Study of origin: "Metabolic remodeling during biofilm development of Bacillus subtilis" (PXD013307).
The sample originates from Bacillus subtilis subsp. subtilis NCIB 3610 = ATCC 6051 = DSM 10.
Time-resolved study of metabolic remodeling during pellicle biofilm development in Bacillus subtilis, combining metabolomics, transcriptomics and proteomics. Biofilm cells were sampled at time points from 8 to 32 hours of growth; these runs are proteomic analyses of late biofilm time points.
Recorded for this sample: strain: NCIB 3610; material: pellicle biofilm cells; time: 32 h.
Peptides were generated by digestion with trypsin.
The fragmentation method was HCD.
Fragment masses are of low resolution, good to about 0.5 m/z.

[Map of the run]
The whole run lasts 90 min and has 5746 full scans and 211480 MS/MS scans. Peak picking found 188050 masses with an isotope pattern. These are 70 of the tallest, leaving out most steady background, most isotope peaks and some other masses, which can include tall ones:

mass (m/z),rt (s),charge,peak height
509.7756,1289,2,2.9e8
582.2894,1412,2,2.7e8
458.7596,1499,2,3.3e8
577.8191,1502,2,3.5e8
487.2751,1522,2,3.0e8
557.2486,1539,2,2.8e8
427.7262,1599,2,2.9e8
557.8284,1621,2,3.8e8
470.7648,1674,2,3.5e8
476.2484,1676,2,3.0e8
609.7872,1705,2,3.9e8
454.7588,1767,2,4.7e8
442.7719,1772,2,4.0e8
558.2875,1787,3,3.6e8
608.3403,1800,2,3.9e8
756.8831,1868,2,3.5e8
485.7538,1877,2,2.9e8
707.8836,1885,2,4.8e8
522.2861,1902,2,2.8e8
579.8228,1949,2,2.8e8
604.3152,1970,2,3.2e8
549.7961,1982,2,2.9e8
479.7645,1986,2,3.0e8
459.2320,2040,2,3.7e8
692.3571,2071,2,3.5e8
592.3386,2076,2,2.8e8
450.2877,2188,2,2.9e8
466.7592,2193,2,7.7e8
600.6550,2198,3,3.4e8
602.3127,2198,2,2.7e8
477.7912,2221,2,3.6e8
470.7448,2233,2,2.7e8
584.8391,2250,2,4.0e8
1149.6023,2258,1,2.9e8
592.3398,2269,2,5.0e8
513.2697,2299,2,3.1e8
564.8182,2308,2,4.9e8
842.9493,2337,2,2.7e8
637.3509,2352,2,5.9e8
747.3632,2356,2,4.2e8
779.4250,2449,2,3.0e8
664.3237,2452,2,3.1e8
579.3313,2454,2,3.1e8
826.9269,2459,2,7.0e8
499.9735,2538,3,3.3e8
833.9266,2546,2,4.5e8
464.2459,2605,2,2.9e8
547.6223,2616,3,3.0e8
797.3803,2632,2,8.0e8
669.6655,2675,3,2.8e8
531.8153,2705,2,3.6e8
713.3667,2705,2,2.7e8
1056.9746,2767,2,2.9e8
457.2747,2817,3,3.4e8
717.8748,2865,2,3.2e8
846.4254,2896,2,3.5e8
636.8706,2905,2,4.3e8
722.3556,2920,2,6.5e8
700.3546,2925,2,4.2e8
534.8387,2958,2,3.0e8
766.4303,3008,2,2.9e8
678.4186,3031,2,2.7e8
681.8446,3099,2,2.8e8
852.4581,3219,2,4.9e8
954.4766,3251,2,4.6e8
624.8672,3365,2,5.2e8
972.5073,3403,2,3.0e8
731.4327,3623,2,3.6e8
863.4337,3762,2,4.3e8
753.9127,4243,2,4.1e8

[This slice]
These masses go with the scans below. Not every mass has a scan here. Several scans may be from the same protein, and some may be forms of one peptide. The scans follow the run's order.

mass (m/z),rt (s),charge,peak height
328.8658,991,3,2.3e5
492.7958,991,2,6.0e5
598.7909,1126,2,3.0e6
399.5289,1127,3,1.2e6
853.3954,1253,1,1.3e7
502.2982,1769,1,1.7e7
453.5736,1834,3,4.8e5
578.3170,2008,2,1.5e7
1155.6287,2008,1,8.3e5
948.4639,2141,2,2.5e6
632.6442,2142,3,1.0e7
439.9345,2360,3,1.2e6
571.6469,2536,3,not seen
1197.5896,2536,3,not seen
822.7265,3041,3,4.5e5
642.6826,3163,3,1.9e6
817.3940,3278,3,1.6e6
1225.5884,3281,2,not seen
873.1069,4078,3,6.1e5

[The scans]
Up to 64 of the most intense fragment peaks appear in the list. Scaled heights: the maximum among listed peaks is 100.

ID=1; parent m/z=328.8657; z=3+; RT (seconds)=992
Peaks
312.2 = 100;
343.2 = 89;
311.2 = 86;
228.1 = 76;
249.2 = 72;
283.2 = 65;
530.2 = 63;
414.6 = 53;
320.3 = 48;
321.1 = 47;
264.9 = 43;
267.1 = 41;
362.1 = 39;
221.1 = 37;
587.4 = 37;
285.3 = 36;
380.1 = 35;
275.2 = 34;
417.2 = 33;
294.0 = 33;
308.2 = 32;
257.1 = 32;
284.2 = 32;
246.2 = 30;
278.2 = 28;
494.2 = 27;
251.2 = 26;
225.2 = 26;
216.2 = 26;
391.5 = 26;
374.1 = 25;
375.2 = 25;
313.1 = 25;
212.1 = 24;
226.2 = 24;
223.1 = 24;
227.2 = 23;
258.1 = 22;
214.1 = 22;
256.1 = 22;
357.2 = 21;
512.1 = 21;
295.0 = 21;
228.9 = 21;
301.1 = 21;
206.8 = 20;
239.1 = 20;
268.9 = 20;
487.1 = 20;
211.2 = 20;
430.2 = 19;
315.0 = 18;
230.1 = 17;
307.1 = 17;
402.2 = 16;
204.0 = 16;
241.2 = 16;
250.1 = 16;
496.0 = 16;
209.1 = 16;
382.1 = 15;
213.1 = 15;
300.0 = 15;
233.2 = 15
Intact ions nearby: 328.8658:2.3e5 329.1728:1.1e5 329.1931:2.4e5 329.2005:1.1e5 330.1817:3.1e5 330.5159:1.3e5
Peptide call: QATPGGVVKK
Posterior probability: 0.95
Protein: Large ribosomal subunit protein uL14 (rplN, P12875)
Matched peaks: y2+ (275.2); y3+ (374.1); y5+ (530.2); y6+ (587.4); y6++ (294.0); y7++ (343.2); b3+ (301.1); b5++ (228.1); b6+ (512.1)

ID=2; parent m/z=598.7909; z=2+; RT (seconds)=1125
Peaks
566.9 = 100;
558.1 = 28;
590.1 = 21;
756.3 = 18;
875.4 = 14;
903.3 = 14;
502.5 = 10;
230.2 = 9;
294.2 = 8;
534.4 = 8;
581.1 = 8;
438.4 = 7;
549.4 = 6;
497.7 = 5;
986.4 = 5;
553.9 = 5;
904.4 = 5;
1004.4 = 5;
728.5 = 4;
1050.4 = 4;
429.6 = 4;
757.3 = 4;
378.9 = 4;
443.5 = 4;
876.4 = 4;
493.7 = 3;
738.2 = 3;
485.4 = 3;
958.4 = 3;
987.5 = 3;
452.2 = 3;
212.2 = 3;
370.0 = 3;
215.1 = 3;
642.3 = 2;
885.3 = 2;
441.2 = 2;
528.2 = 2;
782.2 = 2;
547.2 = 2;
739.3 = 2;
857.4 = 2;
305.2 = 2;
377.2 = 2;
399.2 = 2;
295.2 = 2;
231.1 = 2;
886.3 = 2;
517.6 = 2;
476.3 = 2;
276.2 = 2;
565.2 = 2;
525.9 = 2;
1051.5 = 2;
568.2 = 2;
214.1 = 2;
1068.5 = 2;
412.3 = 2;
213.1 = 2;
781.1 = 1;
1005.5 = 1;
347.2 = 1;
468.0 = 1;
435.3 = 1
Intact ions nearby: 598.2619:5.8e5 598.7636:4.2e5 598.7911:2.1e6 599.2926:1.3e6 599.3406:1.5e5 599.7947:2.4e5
Peptide call: ELRENNFM(ox)K
Posterior probability: 0.99
Protein: Large ribosomal subunit protein uL14 (rplN, P12875)
Matched peaks: y2+ (294.2); y3+ (441.2); y8++ (534.4); b4+ (528.2); b5+ (642.3); b6+ (756.3); b7+ (903.3); b6-H2O+ (738.2); b7-H2O+ (885.3); a2+ (215.1); a7+ (875.4); precursor-H2O++ (590.1); b6+ isotope (757.3); b7+ isotope (904.4)

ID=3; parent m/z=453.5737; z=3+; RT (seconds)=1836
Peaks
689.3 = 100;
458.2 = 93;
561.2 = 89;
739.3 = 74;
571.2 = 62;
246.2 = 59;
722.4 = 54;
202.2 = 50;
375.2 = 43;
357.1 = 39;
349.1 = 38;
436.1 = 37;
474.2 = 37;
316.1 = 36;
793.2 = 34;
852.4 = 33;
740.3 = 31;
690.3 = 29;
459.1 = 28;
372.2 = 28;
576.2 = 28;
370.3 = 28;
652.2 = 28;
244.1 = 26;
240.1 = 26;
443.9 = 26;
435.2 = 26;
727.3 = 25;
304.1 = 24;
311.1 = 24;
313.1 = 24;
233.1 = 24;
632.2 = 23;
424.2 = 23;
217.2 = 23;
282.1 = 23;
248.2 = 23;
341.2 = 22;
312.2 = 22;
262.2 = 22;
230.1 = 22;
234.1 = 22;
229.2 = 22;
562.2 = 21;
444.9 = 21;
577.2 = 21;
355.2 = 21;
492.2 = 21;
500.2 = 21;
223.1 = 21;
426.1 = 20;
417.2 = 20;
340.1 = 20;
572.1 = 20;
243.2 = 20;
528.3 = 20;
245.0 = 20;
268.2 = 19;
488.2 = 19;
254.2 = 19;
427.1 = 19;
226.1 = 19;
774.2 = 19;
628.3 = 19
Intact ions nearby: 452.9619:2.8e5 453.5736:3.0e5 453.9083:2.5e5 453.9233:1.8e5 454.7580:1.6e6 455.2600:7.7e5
Peptide call: SASNFLSGHPITK
Posterior probability: 0.99
Protein: Putative NAD(P)H nitroreductase MhqN (mhqN, P96692)
Matched peaks: y2+ (248.2); y4+ (458.2); y7+ (739.3); y7++ (370.3); y8+ (852.4); b3+ (246.2); y9++ or b10++ (500.2); y4+ isotope (459.1); y7+ isotope (740.3)

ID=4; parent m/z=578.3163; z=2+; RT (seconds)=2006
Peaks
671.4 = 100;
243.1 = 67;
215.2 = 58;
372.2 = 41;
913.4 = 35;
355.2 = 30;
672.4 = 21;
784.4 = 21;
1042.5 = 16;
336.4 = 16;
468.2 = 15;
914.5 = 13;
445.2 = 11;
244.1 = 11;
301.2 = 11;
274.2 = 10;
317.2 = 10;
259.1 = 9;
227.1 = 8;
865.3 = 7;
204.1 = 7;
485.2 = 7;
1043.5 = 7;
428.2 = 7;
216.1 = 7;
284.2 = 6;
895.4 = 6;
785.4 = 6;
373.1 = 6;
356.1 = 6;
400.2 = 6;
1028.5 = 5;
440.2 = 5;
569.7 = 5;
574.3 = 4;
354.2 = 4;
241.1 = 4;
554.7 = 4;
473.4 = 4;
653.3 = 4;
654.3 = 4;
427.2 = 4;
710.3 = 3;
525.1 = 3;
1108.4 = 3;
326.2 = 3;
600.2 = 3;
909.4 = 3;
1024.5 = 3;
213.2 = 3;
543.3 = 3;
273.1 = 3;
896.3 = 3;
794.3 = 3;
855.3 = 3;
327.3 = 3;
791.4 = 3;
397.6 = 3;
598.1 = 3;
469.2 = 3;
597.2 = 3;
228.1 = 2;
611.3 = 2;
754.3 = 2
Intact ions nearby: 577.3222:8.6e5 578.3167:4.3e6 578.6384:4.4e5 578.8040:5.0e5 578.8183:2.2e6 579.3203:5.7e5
Peptide call: IEELPEQLGK
Posterior probability: 0.99
Protein: Assimilatory nitrite reductase [NAD(P)H] small subunit (nasE, P42436)
Matched peaks: y2+ (204.1); y3+ (317.2); y4+ (445.2); y5+ (574.3); y6+ (671.4); y6++ (336.4); y7+ (784.4); y8+ (913.4); y9+ (1042.5); b2+ (243.1); b3+ (372.2); b4+ (485.2); y4-H2O+ (427.2); y4-NH3+ (428.2); y6-H2O+ (653.3); y8-H2O+ (895.4); y9-H2O+ (1024.5); b3-H2O+ (354.2); b4-NH3+ (468.2); a2+ (215.2); b3+ isotope (373.1); b4-NH3+ isotope (469.2); y6+ isotope (672.4); y7+ isotope (785.4); y8-H2O+ isotope (896.3); y8+ isotope (914.5); y9+ isotope (1043.5)

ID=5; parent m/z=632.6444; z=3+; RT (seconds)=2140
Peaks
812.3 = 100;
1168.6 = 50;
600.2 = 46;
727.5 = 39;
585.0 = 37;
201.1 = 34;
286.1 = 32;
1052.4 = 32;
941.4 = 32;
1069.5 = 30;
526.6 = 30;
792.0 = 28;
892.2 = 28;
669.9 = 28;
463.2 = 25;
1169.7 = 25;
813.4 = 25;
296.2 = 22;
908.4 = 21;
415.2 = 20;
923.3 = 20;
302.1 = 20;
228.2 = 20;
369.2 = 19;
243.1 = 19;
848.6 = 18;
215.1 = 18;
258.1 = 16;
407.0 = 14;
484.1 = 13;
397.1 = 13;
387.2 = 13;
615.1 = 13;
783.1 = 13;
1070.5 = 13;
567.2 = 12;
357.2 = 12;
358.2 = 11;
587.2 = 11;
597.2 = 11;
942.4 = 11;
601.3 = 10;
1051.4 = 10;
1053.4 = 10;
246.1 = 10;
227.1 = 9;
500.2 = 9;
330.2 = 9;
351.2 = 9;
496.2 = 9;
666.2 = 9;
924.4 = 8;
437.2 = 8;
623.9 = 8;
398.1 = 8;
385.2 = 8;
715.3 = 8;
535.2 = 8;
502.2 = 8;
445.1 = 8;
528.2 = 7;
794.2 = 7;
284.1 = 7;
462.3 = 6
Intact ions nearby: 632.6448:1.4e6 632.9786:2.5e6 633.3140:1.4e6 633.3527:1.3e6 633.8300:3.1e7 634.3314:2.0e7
Peptide call: ISLEDGIVQEPDHGC(cam)VK
Posterior probability: 0.99
Protein: Assimilatory nitrite reductase [NAD(P)H] small subunit (nasE, P42436)
Matched peaks: y2+ (246.1); y4+ (463.2); y5+ (600.2); y6+ (715.3); y7+ (812.3); y8+ (941.4); y9+ (1069.5); y9++ (535.2); y10+ (1168.6); y10++ (585.0); y12++ (669.9); y13++ (727.5); y14++ (792.0); y14+++ (528.2); y15++ (848.6); y16++ (892.2); b2+ (201.1); b6+ (615.1); y2-H2O+ (228.2); y4-H2O+ (445.1); y7-H2O+ (794.2); y8-H2O++ (462.3); y9-H2O+ (1051.4); y9-NH3+ (1052.4); b3-H2O+ (296.2); b6-H2O+ (597.2); a3+ (286.1); y5+ isotope (601.3); y7+ isotope (813.4); y8+ isotope (942.4); y9-NH3+ isotope (1053.4); y9+ isotope (1070.5); y10+ isotope (1169.7)

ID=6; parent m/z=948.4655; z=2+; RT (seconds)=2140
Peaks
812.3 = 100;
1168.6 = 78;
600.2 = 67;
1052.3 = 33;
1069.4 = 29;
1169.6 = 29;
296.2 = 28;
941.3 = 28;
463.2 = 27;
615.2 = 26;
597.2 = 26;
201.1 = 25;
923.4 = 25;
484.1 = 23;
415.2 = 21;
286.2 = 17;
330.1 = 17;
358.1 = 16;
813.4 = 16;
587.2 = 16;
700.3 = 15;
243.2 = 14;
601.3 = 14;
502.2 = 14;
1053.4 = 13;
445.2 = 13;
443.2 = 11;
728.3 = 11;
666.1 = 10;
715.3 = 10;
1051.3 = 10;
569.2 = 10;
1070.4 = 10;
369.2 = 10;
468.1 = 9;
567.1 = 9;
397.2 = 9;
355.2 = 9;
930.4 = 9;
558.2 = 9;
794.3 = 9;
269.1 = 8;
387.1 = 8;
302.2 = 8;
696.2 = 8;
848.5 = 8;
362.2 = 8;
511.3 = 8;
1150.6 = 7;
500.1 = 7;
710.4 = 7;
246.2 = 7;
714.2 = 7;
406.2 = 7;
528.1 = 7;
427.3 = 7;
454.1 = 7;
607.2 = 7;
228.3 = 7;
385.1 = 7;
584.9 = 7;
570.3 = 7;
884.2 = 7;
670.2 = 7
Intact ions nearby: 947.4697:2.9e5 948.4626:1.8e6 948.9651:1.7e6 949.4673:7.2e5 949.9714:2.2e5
The same neutral mass as scan 5, at another charge and at about the same time. Recurring here: scan 5's y5+, y6+, y7+, y8+, y9+, y10+, y10++ and y15++.
Peptide call: ISLEDGIVQEPDHGC(cam)VK
Posterior probability: 0.99
Protein: Assimilatory nitrite reductase [NAD(P)H] small subunit (nasE, P42436)
Matched peaks: y2+ (246.2); y3+ (406.2); y4+ (463.2); y5+ (600.2); y6+ (715.3); y7+ (812.3); y8+ (941.3); y9+ (1069.4); y10+ (1168.6); y10++ (584.9); y15++ (848.5); b2+ (201.1); b4+ (443.2); b5+ (558.2); b6+ (615.2); b7+ (728.3); y4-H2O+ (445.2); y7-H2O+ (794.3); y8-H2O+ (923.4); y9-NH3+ (1052.3); y10-H2O+ (1150.6); b3-H2O+ (296.2); b6-H2O+ (597.2); b7-H2O+ (710.4); a3+ (286.2); a4+ (415.2); a6+ (587.2); a7+ (700.3); y5+ isotope (601.3); y7+ isotope (813.4); y9-NH3+ isotope (1053.4); y9+ isotope (1070.4); y10+ isotope (1169.6)

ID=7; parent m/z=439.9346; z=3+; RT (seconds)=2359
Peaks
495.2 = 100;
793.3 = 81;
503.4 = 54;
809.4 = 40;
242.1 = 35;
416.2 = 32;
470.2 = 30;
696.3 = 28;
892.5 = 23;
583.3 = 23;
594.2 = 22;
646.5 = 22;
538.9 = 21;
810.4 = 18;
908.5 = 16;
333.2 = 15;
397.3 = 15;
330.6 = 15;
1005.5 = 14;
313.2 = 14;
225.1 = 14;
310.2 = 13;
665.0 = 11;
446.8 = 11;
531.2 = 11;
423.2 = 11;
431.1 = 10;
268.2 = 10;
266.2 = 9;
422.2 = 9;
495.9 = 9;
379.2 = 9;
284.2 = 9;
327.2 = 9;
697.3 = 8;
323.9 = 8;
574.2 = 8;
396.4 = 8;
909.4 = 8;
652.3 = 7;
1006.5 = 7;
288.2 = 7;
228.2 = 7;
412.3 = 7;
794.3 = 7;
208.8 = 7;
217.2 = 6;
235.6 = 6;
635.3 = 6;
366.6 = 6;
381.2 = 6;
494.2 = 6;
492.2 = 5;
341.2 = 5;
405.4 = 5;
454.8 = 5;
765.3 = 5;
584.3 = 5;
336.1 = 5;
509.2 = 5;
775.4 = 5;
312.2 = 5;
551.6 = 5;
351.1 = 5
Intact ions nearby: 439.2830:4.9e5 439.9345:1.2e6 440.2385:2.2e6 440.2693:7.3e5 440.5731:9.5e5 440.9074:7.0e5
Peptide call: IQAPVLLIHGEK
Posterior probability: 0.99
Protein: Uncharacterized peptidase YtmA (ytmA, O34493)
Matched peaks: y3+ (333.2); y4+ (470.2); y4++ (235.6); y5+ (583.3); y6+ (696.3); y7+ (809.4); y7++ (405.4); y8+ (908.5); y8++ (454.8); y9+ (1005.5); y9++ (503.4); y10++ (538.9); b2+ (242.1); b3+ (313.2); b5+ (509.2); y9-H2O++ (494.2); b2-NH3+ (225.1); b5-NH3+ (492.2); b8-H2O++ (416.2); y5+ isotope (584.3); y6+ isotope (697.3); y7+ isotope (810.4); y8+ isotope (909.4); y9+ isotope (1006.5)

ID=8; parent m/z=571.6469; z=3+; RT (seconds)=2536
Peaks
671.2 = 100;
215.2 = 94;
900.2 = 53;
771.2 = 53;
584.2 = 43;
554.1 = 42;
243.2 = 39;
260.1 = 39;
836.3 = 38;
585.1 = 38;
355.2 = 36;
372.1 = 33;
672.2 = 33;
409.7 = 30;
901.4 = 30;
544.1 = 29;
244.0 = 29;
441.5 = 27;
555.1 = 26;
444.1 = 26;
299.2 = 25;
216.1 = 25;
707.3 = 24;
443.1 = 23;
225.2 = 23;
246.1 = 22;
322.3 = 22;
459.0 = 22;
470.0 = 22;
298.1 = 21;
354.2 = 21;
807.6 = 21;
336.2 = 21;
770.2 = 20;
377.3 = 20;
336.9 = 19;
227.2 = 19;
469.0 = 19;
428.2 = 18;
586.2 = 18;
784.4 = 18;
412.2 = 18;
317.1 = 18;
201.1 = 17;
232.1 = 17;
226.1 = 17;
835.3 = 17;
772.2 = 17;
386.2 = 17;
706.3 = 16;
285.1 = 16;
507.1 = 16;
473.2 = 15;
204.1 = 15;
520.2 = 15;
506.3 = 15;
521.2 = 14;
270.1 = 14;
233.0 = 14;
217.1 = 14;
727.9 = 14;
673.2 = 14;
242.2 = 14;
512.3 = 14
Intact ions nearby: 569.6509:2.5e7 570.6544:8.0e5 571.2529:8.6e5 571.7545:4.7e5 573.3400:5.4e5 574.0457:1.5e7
Relative to scan 4, this peptide measures about 557.30 Da heavier. Recurring here: scan 4's y2+, y3+ and y7+.
Peptide call: VC(cam)IGKIEELPEQLGK
Posterior probability: 0.90
Protein: Assimilatory nitrite reductase [NAD(P)H] small subunit (nasE, P42436)
Matched peaks: y2+ (204.1); y3+ (317.1); y7+ (784.4); y14++ (807.6); b2+ (260.1); a2+ (232.1); b6++ or y6++ (336.2); y6+ or b6+ (671.2)

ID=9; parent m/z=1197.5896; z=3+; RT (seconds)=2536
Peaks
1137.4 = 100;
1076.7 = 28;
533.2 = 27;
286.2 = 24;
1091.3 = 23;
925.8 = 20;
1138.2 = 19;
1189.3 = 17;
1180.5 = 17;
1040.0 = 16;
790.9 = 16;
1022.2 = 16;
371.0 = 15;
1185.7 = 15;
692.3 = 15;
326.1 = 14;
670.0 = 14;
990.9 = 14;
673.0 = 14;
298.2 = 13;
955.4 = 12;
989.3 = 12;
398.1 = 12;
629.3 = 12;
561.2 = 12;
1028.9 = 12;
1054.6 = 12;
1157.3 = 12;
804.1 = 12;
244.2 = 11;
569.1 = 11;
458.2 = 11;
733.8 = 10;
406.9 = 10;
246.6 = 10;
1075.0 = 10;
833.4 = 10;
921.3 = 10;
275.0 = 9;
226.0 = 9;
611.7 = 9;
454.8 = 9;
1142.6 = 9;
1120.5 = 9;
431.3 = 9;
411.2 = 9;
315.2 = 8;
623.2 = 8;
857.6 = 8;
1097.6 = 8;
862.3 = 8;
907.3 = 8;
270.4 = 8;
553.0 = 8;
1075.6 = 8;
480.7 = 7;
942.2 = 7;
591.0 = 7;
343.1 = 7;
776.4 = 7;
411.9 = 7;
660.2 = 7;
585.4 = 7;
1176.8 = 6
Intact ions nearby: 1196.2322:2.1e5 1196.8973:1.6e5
Peptide call: no reliable match

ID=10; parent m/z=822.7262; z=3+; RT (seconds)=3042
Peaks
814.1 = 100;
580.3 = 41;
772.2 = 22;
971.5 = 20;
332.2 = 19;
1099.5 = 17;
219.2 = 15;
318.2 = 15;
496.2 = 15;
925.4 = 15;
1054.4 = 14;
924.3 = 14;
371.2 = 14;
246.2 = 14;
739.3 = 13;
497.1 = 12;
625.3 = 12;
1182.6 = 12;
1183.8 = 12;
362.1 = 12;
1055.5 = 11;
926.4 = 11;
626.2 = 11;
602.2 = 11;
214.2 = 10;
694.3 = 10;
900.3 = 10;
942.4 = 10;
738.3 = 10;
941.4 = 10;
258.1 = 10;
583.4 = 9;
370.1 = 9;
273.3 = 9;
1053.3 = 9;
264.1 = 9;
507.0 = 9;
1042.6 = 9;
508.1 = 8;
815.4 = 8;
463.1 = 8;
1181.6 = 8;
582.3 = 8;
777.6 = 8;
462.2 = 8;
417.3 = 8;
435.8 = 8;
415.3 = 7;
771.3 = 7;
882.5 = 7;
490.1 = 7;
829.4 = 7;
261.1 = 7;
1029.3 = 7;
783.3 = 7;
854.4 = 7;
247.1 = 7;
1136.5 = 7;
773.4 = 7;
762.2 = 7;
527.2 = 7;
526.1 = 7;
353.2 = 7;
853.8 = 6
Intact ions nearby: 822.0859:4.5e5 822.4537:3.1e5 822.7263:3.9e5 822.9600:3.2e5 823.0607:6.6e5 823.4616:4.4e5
Peptide call: GGVLAEGIVSGQYVFC(cam)PM(ox)HDWK
Posterior probability: 0.60
Alternatives: anything else (0.40)
Protein: Assimilatory nitrite reductase [NAD(P)H] small subunit (nasE, P42436), if the peptide is right
Matched peaks: y6+ (829.4); y6++ (415.3); y8+ (1136.5); y15++ (942.4); b3+ (214.2); b6+ (527.2); b15++ (739.3); b18++ (941.4); y7-H2O+ (971.5); y12-H2O++ (783.3)

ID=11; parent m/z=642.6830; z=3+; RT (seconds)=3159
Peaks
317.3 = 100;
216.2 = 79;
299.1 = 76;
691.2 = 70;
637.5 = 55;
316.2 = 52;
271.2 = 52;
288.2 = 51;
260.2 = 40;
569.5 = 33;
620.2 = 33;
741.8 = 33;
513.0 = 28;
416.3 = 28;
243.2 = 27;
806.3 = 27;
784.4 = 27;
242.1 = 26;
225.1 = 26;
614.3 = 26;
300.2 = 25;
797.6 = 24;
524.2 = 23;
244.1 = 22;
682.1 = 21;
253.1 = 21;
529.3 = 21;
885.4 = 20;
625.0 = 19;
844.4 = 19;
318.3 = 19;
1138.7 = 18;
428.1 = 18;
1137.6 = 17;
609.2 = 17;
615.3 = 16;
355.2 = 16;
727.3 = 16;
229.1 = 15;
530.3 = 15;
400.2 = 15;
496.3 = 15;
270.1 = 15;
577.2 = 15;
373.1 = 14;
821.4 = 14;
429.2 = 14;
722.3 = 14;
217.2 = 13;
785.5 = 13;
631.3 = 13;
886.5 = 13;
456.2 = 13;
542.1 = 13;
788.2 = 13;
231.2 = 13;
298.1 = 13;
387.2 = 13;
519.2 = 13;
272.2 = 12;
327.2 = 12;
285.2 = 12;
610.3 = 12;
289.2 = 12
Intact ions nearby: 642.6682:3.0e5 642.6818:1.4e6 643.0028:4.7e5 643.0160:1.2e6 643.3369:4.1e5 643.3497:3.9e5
Peptide call: unassigned

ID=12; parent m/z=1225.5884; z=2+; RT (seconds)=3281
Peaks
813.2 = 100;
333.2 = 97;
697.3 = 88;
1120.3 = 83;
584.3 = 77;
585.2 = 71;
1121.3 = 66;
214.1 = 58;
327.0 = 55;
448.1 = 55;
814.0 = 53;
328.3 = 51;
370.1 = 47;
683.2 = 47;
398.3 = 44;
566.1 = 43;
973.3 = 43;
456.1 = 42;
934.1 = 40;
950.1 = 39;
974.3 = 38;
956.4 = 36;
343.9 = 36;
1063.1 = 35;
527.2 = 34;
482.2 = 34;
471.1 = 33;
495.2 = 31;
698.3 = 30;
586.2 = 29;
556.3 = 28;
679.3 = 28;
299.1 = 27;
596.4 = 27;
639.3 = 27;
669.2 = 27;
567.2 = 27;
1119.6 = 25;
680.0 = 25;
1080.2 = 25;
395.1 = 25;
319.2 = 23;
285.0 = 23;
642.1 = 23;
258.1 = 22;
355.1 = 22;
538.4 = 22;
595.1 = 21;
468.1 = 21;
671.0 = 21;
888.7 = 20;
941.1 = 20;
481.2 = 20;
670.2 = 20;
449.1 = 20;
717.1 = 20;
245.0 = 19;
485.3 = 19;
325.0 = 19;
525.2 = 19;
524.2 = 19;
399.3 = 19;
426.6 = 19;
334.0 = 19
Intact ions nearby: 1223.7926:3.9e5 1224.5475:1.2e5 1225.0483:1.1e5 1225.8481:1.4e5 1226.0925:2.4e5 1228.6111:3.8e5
Peptide call: GGVLAEGIVSGQYVFC(cam)PMHDWK
Posterior probability: 0.99
Protein: Assimilatory nitrite reductase [NAD(P)H] small subunit (nasE, P42436)
Matched peaks: y2+ (333.2); y3+ (448.1); y7+ (973.3); y8+ (1120.3); y15++ (934.1); b3+ (214.1); b4+ (327.0); b5+ (398.3); b6+ (527.2); b7+ (584.3); b8+ (697.3); b8-H2O+ (679.3); a4+ (299.1); y3+ isotope (449.1); b8+ isotope (698.3); y8+ isotope (1121.3)

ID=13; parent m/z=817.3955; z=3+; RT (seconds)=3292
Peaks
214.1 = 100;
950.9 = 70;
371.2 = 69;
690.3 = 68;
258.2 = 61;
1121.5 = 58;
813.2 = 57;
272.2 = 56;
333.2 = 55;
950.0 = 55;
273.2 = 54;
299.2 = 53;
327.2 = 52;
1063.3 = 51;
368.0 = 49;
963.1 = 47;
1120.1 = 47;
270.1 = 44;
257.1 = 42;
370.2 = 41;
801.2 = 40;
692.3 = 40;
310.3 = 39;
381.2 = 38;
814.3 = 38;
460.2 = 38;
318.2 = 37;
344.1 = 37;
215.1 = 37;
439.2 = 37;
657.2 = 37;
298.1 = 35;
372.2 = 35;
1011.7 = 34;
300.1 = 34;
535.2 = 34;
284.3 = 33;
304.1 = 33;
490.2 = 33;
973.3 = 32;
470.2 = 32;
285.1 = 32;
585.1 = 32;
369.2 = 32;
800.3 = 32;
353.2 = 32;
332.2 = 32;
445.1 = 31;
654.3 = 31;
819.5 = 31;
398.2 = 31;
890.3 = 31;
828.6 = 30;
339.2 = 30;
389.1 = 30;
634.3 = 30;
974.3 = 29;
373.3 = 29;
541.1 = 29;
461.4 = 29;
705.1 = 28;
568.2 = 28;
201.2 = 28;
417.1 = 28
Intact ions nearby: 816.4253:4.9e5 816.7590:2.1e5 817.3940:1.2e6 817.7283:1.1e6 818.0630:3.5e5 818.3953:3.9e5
Same neutral mass as scan 12, at another charge and at about the same time. Recurring here: scan 12's b3+, b4+, b5+, y2+ and y7+.
Peptide call: GGVLAEGIVSGQYVFC(cam)PMHDWK
Posterior probability: 0.90
Protein: Assimilatory nitrite reductase [NAD(P)H] small subunit (nasE, P42436)
Matched peaks: y2+ (333.2); y6+ (813.2); y7+ (973.3); b3+ (214.1); b4+ (327.2); b5+ (398.2); b16++ (819.5); y4-NH3+ (568.2); y6+ isotope (814.3)

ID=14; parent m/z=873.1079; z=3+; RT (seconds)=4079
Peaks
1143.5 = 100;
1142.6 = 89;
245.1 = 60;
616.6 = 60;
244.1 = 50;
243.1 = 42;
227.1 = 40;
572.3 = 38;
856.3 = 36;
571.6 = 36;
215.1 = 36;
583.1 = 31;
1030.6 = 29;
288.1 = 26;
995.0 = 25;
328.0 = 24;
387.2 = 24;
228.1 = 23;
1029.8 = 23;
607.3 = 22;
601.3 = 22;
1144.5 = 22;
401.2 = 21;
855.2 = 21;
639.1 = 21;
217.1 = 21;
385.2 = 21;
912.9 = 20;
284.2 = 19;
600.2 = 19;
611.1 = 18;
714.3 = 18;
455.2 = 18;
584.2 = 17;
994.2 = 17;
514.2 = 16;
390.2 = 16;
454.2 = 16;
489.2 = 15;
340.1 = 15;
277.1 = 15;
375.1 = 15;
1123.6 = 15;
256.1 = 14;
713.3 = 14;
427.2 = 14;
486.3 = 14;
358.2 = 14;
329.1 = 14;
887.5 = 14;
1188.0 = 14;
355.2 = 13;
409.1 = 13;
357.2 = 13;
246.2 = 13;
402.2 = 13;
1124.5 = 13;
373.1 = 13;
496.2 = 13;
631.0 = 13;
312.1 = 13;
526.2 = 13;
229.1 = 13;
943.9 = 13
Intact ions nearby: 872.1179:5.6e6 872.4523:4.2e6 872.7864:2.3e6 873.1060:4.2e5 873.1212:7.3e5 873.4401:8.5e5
Peptide call: EDLNEMFELVALAPSAFNLQHTK
Posterior probability: 0.90
Protein: Putative NAD(P)H nitroreductase MhqN (mhqN, P96692)
Matched peaks: y3+ (385.2); y7+ (887.5); y10+ (1142.6); y10++ (572.3); y11++ (607.3); y17++ (943.9); b2+ (245.1); b3+ (358.2); b5+ (601.3); y4-NH3+ (496.2); b2-H2O+ (227.1); b3-H2O+ (340.1); b4-H2O+ (454.2); b4-NH3+ (455.2); b6-H2O+ (714.3); a2+ (217.1)

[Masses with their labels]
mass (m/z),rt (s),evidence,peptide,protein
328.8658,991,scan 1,QATPGGVVKK,rplN
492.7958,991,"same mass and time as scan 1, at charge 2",QATPGGVVKK,rplN
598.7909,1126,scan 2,ELRENNFM(ox)K,rplN
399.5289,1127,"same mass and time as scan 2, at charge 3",ELRENNFM(ox)K,rplN
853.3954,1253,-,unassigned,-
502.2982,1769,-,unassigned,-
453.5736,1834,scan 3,SASNFLSGHPITK,mhqN
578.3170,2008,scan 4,IEELPEQLGK,nasE
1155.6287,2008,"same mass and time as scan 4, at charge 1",IEELPEQLGK,nasE
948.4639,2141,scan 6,ISLEDGIVQEPDHGC(cam)VK,nasE
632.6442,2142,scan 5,ISLEDGIVQEPDHGC(cam)VK,nasE
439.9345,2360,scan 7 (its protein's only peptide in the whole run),IQAPVLLIHGEK,ytmA (rests on one peptide)
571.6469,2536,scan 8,VC(cam)IGKIEELPEQLGK,nasE
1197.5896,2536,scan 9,unassigned,-
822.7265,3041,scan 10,GGVLAEGIVSGQYVFC(cam)PM(ox)HDWK (uncertain),"nasE, if the peptide is right"
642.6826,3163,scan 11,unassigned,-
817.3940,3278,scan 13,GGVLAEGIVSGQYVFC(cam)PMHDWK,nasE
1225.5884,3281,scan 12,GGVLAEGIVSGQYVFC(cam)PMHDWK,nasE
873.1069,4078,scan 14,EDLNEMFELVALAPSAFNLQHTK,mhqN

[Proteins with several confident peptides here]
- Scans 1 and 2: 2 peptides of Large ribosomal subunit protein uL14 (rplN, P12875). These scans cover residues 45-54 and 105-113 of its 122 residues.
- Scans 3 and 14: 2 peptides of Putative NAD(P)H nitroreductase MhqN (mhqN, P96692). These scans cover residues 13-48 of its 206 residues.
- Scans 4, 5, 6, 8, 12 and 13: 4 peptides of Assimilatory nitrite reductase [NAD(P)H] small subunit (nasE, P42436). These scans cover residues 9-23 and 53-91 of its 106 residues. Scan 10 may belong here too.